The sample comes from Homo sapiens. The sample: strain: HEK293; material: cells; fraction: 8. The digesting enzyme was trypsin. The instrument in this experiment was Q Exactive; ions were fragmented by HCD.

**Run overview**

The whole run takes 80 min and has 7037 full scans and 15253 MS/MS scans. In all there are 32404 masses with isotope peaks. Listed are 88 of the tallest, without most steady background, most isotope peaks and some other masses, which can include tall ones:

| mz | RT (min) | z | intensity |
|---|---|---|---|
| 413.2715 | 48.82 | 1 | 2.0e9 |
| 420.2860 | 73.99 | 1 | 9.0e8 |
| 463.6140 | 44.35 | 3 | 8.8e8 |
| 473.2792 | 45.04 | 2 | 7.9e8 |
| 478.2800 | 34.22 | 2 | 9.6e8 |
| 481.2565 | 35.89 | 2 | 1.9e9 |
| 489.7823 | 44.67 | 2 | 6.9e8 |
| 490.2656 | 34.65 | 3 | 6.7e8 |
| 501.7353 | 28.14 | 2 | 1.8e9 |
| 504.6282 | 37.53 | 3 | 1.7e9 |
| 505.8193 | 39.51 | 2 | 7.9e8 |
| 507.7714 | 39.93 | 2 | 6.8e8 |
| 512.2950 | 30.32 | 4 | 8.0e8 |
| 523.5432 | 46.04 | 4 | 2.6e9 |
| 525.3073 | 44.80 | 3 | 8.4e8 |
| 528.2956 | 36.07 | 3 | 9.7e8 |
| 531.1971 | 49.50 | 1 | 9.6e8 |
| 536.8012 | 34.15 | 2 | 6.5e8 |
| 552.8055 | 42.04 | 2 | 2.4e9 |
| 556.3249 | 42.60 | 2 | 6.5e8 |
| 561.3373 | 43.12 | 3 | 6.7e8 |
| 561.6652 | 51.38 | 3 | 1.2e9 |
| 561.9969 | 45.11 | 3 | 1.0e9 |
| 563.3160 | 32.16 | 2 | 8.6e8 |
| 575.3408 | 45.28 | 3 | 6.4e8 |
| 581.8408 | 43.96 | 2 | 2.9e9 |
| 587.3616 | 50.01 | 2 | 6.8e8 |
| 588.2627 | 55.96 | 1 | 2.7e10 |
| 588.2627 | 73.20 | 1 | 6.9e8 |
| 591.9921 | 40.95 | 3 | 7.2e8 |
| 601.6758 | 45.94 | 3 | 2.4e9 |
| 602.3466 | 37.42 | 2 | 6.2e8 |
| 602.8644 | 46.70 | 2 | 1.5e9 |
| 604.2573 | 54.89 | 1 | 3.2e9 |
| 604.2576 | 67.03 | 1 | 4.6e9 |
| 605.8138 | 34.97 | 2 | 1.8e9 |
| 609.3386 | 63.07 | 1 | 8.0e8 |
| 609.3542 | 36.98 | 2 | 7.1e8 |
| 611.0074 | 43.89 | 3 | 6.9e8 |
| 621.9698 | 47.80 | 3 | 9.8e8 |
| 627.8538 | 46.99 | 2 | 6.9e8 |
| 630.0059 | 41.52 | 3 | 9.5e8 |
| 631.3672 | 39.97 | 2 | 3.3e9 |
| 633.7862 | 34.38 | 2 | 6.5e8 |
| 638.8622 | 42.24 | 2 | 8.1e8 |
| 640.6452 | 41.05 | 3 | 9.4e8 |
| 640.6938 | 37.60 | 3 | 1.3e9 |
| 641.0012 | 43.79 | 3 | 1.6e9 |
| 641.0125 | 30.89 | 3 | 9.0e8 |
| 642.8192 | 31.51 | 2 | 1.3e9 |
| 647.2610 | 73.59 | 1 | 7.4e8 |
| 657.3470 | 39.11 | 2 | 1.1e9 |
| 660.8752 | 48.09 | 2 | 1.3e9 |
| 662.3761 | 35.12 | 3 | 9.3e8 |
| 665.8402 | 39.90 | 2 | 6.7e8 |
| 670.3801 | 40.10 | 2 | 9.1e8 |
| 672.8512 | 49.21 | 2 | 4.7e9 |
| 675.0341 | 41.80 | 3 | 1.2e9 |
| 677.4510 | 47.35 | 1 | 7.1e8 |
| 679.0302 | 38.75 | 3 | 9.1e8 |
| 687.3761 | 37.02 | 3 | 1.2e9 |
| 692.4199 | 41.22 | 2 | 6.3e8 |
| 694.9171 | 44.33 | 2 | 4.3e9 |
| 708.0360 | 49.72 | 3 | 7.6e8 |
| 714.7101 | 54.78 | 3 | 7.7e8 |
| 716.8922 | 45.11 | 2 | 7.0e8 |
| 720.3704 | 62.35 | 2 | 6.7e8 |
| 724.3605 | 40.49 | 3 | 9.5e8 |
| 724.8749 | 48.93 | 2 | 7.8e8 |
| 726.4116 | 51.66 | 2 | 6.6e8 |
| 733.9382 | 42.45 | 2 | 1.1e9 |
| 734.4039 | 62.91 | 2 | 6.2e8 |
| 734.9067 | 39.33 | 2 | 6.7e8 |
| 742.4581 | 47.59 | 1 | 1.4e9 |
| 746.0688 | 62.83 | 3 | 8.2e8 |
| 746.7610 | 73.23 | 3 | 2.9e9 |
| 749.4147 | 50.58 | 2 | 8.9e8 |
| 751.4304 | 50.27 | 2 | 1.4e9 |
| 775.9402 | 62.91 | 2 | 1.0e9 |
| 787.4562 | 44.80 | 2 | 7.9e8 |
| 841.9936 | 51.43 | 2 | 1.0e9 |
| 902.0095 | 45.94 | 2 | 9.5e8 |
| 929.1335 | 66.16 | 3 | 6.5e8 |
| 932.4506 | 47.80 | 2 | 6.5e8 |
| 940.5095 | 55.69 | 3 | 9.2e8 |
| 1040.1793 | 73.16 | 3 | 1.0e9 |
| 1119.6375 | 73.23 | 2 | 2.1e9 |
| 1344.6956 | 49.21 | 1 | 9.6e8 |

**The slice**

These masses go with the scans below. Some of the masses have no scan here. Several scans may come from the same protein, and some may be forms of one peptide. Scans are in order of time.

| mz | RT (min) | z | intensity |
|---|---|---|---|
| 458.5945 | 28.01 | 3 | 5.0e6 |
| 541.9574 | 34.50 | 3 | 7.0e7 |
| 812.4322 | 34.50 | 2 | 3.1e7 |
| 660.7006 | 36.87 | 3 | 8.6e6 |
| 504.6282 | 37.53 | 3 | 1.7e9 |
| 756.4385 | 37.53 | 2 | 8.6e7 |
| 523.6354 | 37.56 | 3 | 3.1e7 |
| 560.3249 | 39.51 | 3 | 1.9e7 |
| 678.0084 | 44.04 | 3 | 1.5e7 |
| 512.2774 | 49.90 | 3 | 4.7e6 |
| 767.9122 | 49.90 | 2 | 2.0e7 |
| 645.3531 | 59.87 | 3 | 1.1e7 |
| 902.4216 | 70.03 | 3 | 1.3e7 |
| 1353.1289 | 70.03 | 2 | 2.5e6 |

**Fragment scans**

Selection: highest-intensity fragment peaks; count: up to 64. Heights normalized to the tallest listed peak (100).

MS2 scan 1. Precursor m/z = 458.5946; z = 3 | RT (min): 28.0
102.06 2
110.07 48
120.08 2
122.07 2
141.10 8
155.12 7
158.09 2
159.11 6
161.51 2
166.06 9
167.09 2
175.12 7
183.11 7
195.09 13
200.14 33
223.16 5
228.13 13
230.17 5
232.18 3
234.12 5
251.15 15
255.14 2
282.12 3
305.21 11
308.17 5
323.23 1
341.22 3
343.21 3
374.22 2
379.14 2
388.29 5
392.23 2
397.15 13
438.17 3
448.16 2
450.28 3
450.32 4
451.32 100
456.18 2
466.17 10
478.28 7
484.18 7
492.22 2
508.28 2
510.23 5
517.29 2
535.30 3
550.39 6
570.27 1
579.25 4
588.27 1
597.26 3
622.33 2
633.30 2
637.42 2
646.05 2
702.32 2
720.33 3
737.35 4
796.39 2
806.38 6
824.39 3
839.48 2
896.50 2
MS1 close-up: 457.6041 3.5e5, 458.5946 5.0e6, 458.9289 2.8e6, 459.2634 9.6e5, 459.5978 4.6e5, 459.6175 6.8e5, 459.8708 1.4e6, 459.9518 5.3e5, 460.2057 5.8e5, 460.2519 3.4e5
Candidate: NIIHGSDSVK[+304.2071]
Reliability: 99%
Runners-up: none
Peak identities:
- 110.07: immonium H
- 167.09: HG-CO internal
- 195.09: HG internal
- 200.14: a2
- 223.16: IH-CO internal
- 228.13: b2
- 251.15: IH internal
- 282.12: HGS internal
- 305.21: tag ion
- 308.17: IHG internal
- 341.22: b3
- 397.15: HGSD internal
- 450.28: a4
- 451.32: y1
- 478.28: b4
- 508.28: y7-H2O^2
- 517.29: y7^2
- 535.30: b5
- 550.39: y2
- 622.33: b6
- 637.42: y3
- 720.33: b7-NH3
- 737.35: b7
- 796.39: a8
- 806.38: b8-H2O
- 824.39: b8
- 839.48: y5
- 896.50: y6

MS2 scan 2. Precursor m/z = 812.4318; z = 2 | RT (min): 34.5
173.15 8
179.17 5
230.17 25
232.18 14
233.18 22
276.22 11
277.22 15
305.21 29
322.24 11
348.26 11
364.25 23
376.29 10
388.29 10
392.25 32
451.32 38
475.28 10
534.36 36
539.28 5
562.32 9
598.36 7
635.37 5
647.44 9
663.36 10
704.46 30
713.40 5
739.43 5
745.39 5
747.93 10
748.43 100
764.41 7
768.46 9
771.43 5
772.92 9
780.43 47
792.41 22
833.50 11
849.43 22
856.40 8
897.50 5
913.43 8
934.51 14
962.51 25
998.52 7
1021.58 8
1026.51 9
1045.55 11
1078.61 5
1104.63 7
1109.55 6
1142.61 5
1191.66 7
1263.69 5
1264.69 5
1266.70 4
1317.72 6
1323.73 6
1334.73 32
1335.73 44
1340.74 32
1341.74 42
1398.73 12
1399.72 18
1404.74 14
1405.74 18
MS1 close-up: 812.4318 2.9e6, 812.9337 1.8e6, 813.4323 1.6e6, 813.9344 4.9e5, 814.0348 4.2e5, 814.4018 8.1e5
Candidate: [+304.2071]-SM[+15.9949]STEGLM[+15.9949]K[+304.2071]
Reliability: 90%
Runners-up: none
Peak identities:
- 305.21: tag ion
- 364.25: a1
- 392.25: b1
- 451.32: y1
- 475.28: b2-CH4SO
- 534.36: y2-CH4SO
- 539.28: b2
- 562.32: b3-CH4SO
- 598.36: y2
- 647.44: y3-CH4SO
- 663.36: b4-CH4SO
- 704.46: y4-CH4SO
- 768.46: y4
- 780.43: p-CH4SO^2
- 792.41: b5-CH4SO
- 833.50: y5-CH4SO
- 849.43: b6-CH4SO
- 856.40: b5
- 897.50: y5
- 913.43: b6
- 962.51: b7-CH4SO
- 1021.58: y7-CH4SO
- 1026.51: b7
- 1109.55: b8-CH4SO

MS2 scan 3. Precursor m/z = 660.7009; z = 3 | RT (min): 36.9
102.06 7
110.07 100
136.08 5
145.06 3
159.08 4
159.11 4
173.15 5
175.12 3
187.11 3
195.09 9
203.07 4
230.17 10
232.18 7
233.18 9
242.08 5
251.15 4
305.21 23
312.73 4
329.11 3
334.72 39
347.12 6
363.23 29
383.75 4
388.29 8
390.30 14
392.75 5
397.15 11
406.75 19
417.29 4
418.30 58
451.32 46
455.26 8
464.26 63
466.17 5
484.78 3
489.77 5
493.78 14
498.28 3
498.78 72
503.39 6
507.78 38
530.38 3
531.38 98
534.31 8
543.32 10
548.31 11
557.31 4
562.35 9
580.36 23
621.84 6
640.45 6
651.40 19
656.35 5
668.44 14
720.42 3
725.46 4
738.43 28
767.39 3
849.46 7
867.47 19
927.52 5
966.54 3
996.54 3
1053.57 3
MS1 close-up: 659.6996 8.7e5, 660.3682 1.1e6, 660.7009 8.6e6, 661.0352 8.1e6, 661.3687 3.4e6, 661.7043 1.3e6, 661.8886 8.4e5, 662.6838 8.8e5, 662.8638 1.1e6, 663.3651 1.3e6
Candidate: [+304.2071]-IIHGSDSVESAEK[+304.2071]
Reliability: 99%
Runners-up: none
Peak identities:
- 102.06: immonium E
- 110.07: immonium H
- 145.06: GS internal
- 159.08: SA internal
- 159.11: SV-CO internal
- 187.11: SV internal
- 195.09: HG internal
- 203.07: SD internal
- 251.15: IH internal
- 305.21: tag ion
- 334.72: b3^2
- 347.12: GSDS internal
- 363.23: b4^2
- 390.30: a1
- 397.15: HGSD internal
- 406.75: b5^2
- 418.30: b1
- 451.32: y1
- 455.26: b6-H2O^2
- 464.26: b6^2
- 498.78: b7-H2O^2
- 503.39: a2
- 507.78: b7^2
- 531.38: b2
- 548.31: b8-H2O^2
- 557.31: b8^2
- 562.35: y2-H2O
- 580.36: y2
- 621.84: b9^2
- 640.45: a3
- 651.40: y3
- 656.35: b10-H2O^2
- 668.44: b3
- 720.42: y4-H2O
- 725.46: b4
- 738.43: y4
- 849.46: y5-H2O
- 867.47: y5
- 927.52: b6
- 966.54: y6
- 996.54: b7-H2O
- 1053.57: y7

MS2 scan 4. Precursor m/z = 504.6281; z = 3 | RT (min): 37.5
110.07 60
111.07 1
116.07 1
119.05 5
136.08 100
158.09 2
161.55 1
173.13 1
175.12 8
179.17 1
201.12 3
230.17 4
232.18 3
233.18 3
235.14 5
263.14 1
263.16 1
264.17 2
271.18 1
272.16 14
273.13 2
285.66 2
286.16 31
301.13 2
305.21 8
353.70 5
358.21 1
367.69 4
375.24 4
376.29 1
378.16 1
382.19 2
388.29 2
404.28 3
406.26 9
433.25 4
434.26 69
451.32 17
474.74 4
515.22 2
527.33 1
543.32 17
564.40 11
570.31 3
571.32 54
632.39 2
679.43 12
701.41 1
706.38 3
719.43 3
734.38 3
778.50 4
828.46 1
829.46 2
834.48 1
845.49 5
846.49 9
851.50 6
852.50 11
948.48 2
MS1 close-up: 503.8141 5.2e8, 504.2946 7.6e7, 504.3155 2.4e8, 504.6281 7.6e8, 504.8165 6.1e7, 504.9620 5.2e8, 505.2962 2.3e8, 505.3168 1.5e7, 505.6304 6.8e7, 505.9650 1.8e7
Candidate: [+304.2071]-EHYVDLK[+304.2071]
Reliability: 99%
Runners-up: none
Peak identities:
- 110.07: immonium H
- 136.08: immonium Y
- 235.14: YV-CO internal
- 263.14: YV internal
- 273.13: HY-CO internal
- 286.16: b2^2
- 301.13: HY internal
- 305.21: tag ion
- 367.69: b3^2
- 378.16: YVD internal
- 406.26: a1
- 434.26: b1
- 451.32: y1
- 474.74: b5^2
- 515.22: HYVD internal
- 543.32: a2
- 564.40: y2
- 571.32: b2
- 679.43: y3
- 706.38: a3
- 734.38: b3
- 778.50: y4
- 948.48: b5

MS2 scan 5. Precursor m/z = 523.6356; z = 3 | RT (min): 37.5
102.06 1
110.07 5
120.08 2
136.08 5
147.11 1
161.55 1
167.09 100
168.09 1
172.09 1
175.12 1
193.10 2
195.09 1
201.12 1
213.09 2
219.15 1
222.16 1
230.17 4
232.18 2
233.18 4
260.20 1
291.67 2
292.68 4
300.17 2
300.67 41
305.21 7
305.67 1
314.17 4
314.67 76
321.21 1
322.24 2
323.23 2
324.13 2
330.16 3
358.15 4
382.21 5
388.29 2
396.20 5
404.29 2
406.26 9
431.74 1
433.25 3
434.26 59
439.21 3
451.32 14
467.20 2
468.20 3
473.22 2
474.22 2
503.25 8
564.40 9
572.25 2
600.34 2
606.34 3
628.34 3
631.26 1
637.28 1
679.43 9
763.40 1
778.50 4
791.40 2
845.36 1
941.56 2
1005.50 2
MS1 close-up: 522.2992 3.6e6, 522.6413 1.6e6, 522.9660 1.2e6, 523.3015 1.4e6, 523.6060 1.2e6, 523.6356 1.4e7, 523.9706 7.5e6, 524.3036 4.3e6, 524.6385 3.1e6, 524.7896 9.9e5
Against scan 4, this peptide measures about 57.02 Da heavier. Shared peaks include scan 4's b1, y1, y2, y3 and y4. Shifted by that mass, divided by the ion's charge: scan 4's b2 to 628.34, b2^2 to 314.67, b3 to 791.40, b3^2 to 396.20, b5 to 1005.50.
Candidate: [+304.2071]-EH[+57.0215]YVDLK[+304.2071]
Reliability: 90%
Runners-up: none
Peak identities:
- 102.06: immonium E
- 110.07: immonium H
- 136.08: immonium Y
- 305.21: tag ion
- 305.67: b2-H2O^2
- 314.67: b2^2
- 330.16: H[+57.0215]Y-CO internal
- 358.15: H[+57.0215]Y internal
- 396.20: b3^2
- 406.26: a1
- 434.26: b1
- 451.32: y1
- 503.25: b5^2
- 564.40: y2
- 572.25: H[+57.0215]YVD internal
- 600.34: a2
- 628.34: b2
- 679.43: y3
- 763.40: a3
- 778.50: y4
- 791.40: b3
- 941.56: y5
- 1005.50: b5

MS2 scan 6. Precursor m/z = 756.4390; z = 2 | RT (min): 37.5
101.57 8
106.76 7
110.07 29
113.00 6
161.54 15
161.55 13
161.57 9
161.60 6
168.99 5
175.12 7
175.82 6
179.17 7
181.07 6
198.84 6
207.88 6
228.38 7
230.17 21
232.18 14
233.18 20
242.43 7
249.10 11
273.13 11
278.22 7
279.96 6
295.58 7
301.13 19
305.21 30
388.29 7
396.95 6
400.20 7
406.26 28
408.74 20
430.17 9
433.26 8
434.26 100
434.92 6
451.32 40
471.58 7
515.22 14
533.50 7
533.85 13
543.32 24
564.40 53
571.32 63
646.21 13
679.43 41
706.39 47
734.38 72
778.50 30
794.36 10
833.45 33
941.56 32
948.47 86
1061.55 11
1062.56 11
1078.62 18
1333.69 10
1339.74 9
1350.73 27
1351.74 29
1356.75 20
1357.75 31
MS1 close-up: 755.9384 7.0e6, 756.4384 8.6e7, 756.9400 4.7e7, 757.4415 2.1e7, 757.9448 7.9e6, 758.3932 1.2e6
The same neutral mass as scan 4, at another charge and at about the same time. The peaks in common include that scan's b1, b2, b3, b5, y1, y2, y3 and y4.
Candidate: [+304.2071]-EHYVDLK[+304.2071]
Reliability: 99%
Runners-up: none
Peak identities:
- 110.07: immonium H
- 273.13: HY-CO internal
- 301.13: HY internal
- 305.21: tag ion
- 400.20: HYV internal
- 406.26: a1
- 434.26: b1
- 451.32: y1
- 515.22: HYVD internal
- 543.32: a2
- 564.40: y2
- 571.32: b2
- 679.43: y3
- 706.39: a3
- 734.38: b3
- 778.50: y4
- 833.45: b4
- 941.56: y5
- 948.47: b5
- 1061.55: b6
- 1062.56: b6 13C
- 1078.62: y6

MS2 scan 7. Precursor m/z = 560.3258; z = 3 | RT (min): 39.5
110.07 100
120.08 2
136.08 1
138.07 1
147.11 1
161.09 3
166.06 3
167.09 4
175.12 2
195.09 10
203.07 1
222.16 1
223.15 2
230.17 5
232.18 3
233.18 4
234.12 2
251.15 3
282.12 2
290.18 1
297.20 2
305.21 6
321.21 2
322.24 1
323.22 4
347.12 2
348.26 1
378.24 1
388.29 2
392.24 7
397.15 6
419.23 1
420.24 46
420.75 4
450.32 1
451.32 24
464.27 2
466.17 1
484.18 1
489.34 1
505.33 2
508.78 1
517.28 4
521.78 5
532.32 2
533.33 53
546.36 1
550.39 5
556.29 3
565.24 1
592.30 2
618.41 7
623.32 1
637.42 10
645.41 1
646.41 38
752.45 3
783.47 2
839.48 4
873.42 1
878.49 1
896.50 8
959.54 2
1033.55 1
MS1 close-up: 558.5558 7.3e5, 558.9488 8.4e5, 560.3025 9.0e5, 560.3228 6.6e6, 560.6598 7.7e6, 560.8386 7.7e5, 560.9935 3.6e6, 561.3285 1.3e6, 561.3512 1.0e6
Against scan 1, the neutral mass is about 305.19 Da heavier. The peaks in common include scan 1's y1, y2, y3, y5, y6 and y7^2. Moved by the same mass: that scan's b2 to 533.33, b3 to 646.41, b4 to 783.47.
Candidate: [+304.2071]-N[+0.9840]IIHGSDSVK[+304.2071]
Reliability: 99%
Runners-up: none
Peak identities:
- 110.07: immonium H
- 167.09: HG-CO internal
- 195.09: HG internal
- 203.07: SD internal
- 223.15: IH-CO internal
- 251.15: IH internal
- 282.12: HGS internal
- 305.21: tag ion
- 347.12: GSDS internal
- 392.24: b4^2
- 397.15: HGSD internal
- 420.24: b1
- 420.75: b5^2
- 451.32: y1
- 464.27: b6^2
- 505.33: a2
- 517.28: y7^2
- 521.78: b7^2
- 533.33: b2
- 550.39: y2
- 556.29: b8-H2O^2
- 618.41: a3
- 637.42: y3
- 646.41: b3
- 752.45: y4
- 783.47: b4
- 839.48: y5
- 878.49: y6-H2O
- 896.50: y6
- 1033.55: y7

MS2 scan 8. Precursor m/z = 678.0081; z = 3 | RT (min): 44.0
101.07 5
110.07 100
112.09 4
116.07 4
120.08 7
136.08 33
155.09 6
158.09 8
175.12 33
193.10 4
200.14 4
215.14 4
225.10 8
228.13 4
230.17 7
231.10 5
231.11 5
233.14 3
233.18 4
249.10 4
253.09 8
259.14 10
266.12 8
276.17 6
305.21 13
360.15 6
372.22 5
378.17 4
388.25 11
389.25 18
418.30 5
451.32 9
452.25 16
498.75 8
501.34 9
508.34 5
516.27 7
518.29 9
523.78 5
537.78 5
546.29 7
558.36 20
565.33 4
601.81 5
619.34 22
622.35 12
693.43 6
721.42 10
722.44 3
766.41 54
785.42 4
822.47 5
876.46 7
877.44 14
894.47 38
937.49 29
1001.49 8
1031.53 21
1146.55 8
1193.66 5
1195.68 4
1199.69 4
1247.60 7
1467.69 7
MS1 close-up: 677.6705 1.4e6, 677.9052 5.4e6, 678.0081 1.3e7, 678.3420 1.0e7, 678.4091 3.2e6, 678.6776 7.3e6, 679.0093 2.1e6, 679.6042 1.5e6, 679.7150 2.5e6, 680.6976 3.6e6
Candidate: [+304.2071]-M[+15.9949]LGYTDHQFTELTR
Reliability: 99%
Runners-up: none
Peak identities:
- 101.07: immonium Q
- 110.07: immonium H
- 112.09: immonium R-NH3
- 120.08: immonium F
- 136.08: immonium Y
- 158.09: y1-NH3
- 175.12: y1
- 215.14: LT internal
- 225.10: DH-CO internal
- 231.10: TE internal
- 253.09: DH internal
- 259.14: y2-NH3
- 266.12: HQ internal
- 276.17: y2
- 305.21: tag ion
- 360.15: FTE-H2O internal
- 372.22: y3-NH3
- 378.17: FTE internal
- 389.25: y3
- 452.25: b1
- 501.34: b2-CH4SO
- 516.27: y8^2
- 518.29: y4
- 558.36: b3-CH4SO
- 565.33: b2
- 619.34: y5
- 622.35: b3
- 721.42: b4-CH4SO
- 766.41: y6
- 785.42: b4
- 822.47: b5-CH4SO
- 876.46: y7-H2O
- 877.44: y7-NH3
- 894.47: y7
- 937.49: b6-CH4SO
- 1001.49: b6
- 1031.53: y8
- 1146.55: y9
- 1247.60: y10
- 1467.69: y12

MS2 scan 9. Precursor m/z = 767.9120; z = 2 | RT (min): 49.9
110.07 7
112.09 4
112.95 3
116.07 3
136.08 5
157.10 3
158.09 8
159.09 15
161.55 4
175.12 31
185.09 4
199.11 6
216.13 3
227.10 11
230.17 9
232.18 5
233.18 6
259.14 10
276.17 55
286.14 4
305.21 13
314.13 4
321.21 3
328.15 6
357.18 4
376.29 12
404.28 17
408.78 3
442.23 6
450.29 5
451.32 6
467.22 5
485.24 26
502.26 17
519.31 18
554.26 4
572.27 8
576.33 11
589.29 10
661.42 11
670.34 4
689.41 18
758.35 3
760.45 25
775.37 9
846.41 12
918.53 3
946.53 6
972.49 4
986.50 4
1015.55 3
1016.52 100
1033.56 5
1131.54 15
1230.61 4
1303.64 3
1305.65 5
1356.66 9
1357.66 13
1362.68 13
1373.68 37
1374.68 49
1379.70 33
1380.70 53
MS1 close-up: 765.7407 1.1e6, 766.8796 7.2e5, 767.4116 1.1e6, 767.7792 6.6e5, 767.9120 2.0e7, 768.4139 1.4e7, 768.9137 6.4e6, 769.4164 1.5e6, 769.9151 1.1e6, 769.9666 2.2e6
Candidate: [+304.2071]-VDGIAWSPETR
Reliability: 99%
Runners-up: none
Peak identities:
- 112.09: immonium R-NH3
- 157.10: SP-CO internal
- 158.09: y1-NH3
- 159.09: immonium W
- 175.12: y1
- 185.09: SP internal
- 199.11: PE-CO internal
- 227.10: PE internal
- 259.14: y2-NH3
- 276.17: y2
- 286.14: DGI internal
- 305.21: tag ion
- 314.13: SPE internal
- 328.15: PET internal
- 357.18: DGIA internal
- 376.29: a1
- 404.28: b1
- 485.24: y4-NH3
- 502.26: y4
- 519.31: b2
- 572.27: y5-NH3
- 576.33: b3
- 589.29: y5
- 661.42: a4
- 689.41: b4
- 758.35: y6-NH3
- 760.45: b5
- 775.37: y6
- 846.41: y7
- 918.53: a6
- 946.53: b6
- 1015.55: b7-H2O
- 1016.52: y9
- 1033.56: b7
- 1131.54: y10

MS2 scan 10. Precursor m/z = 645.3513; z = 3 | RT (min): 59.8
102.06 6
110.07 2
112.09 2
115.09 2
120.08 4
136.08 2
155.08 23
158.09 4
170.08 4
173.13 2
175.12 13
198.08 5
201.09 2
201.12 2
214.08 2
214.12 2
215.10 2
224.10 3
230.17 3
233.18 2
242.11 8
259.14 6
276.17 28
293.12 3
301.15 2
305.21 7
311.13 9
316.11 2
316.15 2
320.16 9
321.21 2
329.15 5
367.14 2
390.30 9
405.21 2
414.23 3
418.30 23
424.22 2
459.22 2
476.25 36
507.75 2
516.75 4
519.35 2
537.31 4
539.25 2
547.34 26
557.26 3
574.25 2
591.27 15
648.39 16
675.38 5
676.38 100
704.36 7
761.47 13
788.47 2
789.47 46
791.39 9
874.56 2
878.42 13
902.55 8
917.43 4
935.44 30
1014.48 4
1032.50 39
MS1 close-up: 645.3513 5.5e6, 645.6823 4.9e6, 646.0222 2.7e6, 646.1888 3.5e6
Candidate: [+304.2071]-IEELLPGSSIDAETR
Reliability: 99%
Runners-up: none
Peak identities:
- 102.06: immonium E
- 112.09: immonium R-NH3
- 155.08: PG internal
- 158.09: y1-NH3
- 173.13: SI-CO internal
- 175.12: y1
- 201.09: AE internal
- 201.12: SI internal
- 224.10: PGS-H2O internal
- 242.11: PGS internal
- 259.14: y2-NH3
- 276.17: y2
- 305.21: tag ion
- 316.11: DAE internal
- 316.15: SID internal
- 329.15: PGSS internal
- 390.30: a1
- 405.21: y3
- 418.30: b1
- 459.22: y4-NH3
- 476.25: y4
- 507.75: y10-H2O^2
- 516.75: y10^2
- 519.35: a2
- 547.34: b2
- 557.26: PGSSID internal
- 574.25: y5-NH3
- 591.27: y5
- 648.39: a3
- 676.38: b3
- 704.36: y6
- 761.47: a4
- 789.47: b4
- 791.39: y7
- 874.56: a5
- 878.42: y8
- 902.55: b5
- 917.43: y9-H2O
- 935.44: y9
- 1014.48: y10-H2O
- 1032.50: y10

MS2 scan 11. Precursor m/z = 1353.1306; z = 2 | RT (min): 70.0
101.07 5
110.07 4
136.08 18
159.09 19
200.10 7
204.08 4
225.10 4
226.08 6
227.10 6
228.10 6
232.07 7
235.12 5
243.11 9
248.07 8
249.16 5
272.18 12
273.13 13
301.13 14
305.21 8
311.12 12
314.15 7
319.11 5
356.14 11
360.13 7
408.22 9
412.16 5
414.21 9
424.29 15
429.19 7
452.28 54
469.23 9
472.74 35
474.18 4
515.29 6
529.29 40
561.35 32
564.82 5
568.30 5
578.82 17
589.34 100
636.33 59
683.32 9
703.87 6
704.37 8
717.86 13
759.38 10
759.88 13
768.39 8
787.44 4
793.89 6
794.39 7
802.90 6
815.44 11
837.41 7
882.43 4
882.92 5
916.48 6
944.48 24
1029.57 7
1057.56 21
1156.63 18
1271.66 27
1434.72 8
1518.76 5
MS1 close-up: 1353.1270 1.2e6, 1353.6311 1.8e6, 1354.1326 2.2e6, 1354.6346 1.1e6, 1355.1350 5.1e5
Candidate: [+304.2071]-FHPEELVDYTSC[+57.0215]AQNWIYE
Reliability: 99%
Runners-up: none
Peak identities:
- 101.07: immonium Q
- 110.07: immonium H
- 136.08: immonium Y
- 159.09: immonium W
- 200.10: AQ internal
- 204.08: C[+57.0215]A-CO internal
- 227.10: PE internal
- 232.07: C[+57.0215]A internal
- 235.12: HP internal
- 243.11: QN internal
- 248.07: SC[+57.0215] internal
- 273.13: NW-CO internal
- 301.13: NW internal
- 305.21: tag ion
- 311.12: y2
- 314.15: AQN internal
- 319.11: SC[+57.0215]A internal
- 356.14: PEE internal
- 360.13: C[+57.0215]AQ internal
- 414.21: NWI internal
- 424.29: a1
- 429.19: QNW internal
- 452.28: b1
- 469.23: PEEL internal
- 474.18: C[+57.0215]AQN internal
- 561.35: a2
- 568.30: PEELV internal
- 589.34: b2
- 683.32: PEELVD internal
- 717.86: b9^2
- 759.38: b10-H2O^2
- 759.88: b10-H2O^2 13C
- 768.39: b10^2
- 787.44: a4
- 802.90: b11-H2O^2
- 815.44: b4
- 882.92: b12-H2O^2
- 916.48: a5
- 944.48: b5
- 1029.57: a6
- 1057.56: b6
- 1156.63: b7
- 1271.66: b8
- 1434.72: b9

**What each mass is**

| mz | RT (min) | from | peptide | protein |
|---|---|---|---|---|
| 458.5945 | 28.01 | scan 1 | NIIHGSDSVK[+304.2071] | a variant or close relative of NME1 |
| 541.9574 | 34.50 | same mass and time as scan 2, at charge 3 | [+304.2071]-SM[+15.9949]STEGLM[+15.9949]K[+304.2071] | CS |
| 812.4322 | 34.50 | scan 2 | [+304.2071]-SM[+15.9949]STEGLM[+15.9949]K[+304.2071] | CS |
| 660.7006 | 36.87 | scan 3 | [+304.2071]-IIHGSDSVESAEK[+304.2071] | NME1 |
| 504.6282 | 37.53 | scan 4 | [+304.2071]-EHYVDLK[+304.2071] | NME1 (or a close relative) |
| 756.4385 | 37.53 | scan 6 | [+304.2071]-EHYVDLK[+304.2071] | NME1 (or a close relative) |
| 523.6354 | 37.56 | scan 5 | [+304.2071]-EH[+57.0215]YVDLK[+304.2071] | NME1 (or a close relative) |
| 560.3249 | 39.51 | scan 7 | [+304.2071]-N[+0.9840]IIHGSDSVK[+304.2071] | a variant or close relative of NME1 |
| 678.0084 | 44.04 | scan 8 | [+304.2071]-M[+15.9949]LGYTDHQFTELTR | CS |
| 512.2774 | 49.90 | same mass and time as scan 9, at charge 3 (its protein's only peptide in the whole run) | [+304.2071]-VDGIAWSPETR | NUP37 (rests on one peptide) |
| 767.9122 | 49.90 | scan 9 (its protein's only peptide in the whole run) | [+304.2071]-VDGIAWSPETR | NUP37 (rests on one peptide) |
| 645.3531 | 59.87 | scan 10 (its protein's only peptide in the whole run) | [+304.2071]-IEELLPGSSIDAETR | SERPINB9 (rests on one peptide) |
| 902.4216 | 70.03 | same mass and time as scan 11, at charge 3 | [+304.2071]-FHPEELVDYTSC[+57.0215]AQNWIYE | NME1 |
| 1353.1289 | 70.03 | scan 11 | [+304.2071]-FHPEELVDYTSC[+57.0215]AQNWIYE | NME1 |

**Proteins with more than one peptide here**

- Scans 1, 3, 4, 5, 6, 7 and 11: 4 peptides of Nucleoside diphosphate kinase A (NME1, P15531) or of its close relatives.
- Scans 2 and 8: 2 peptides of Citrate synthase, mitochondrial (CS, O75390). These scans cover residues 243-256 and 451-459 of its 466 residues.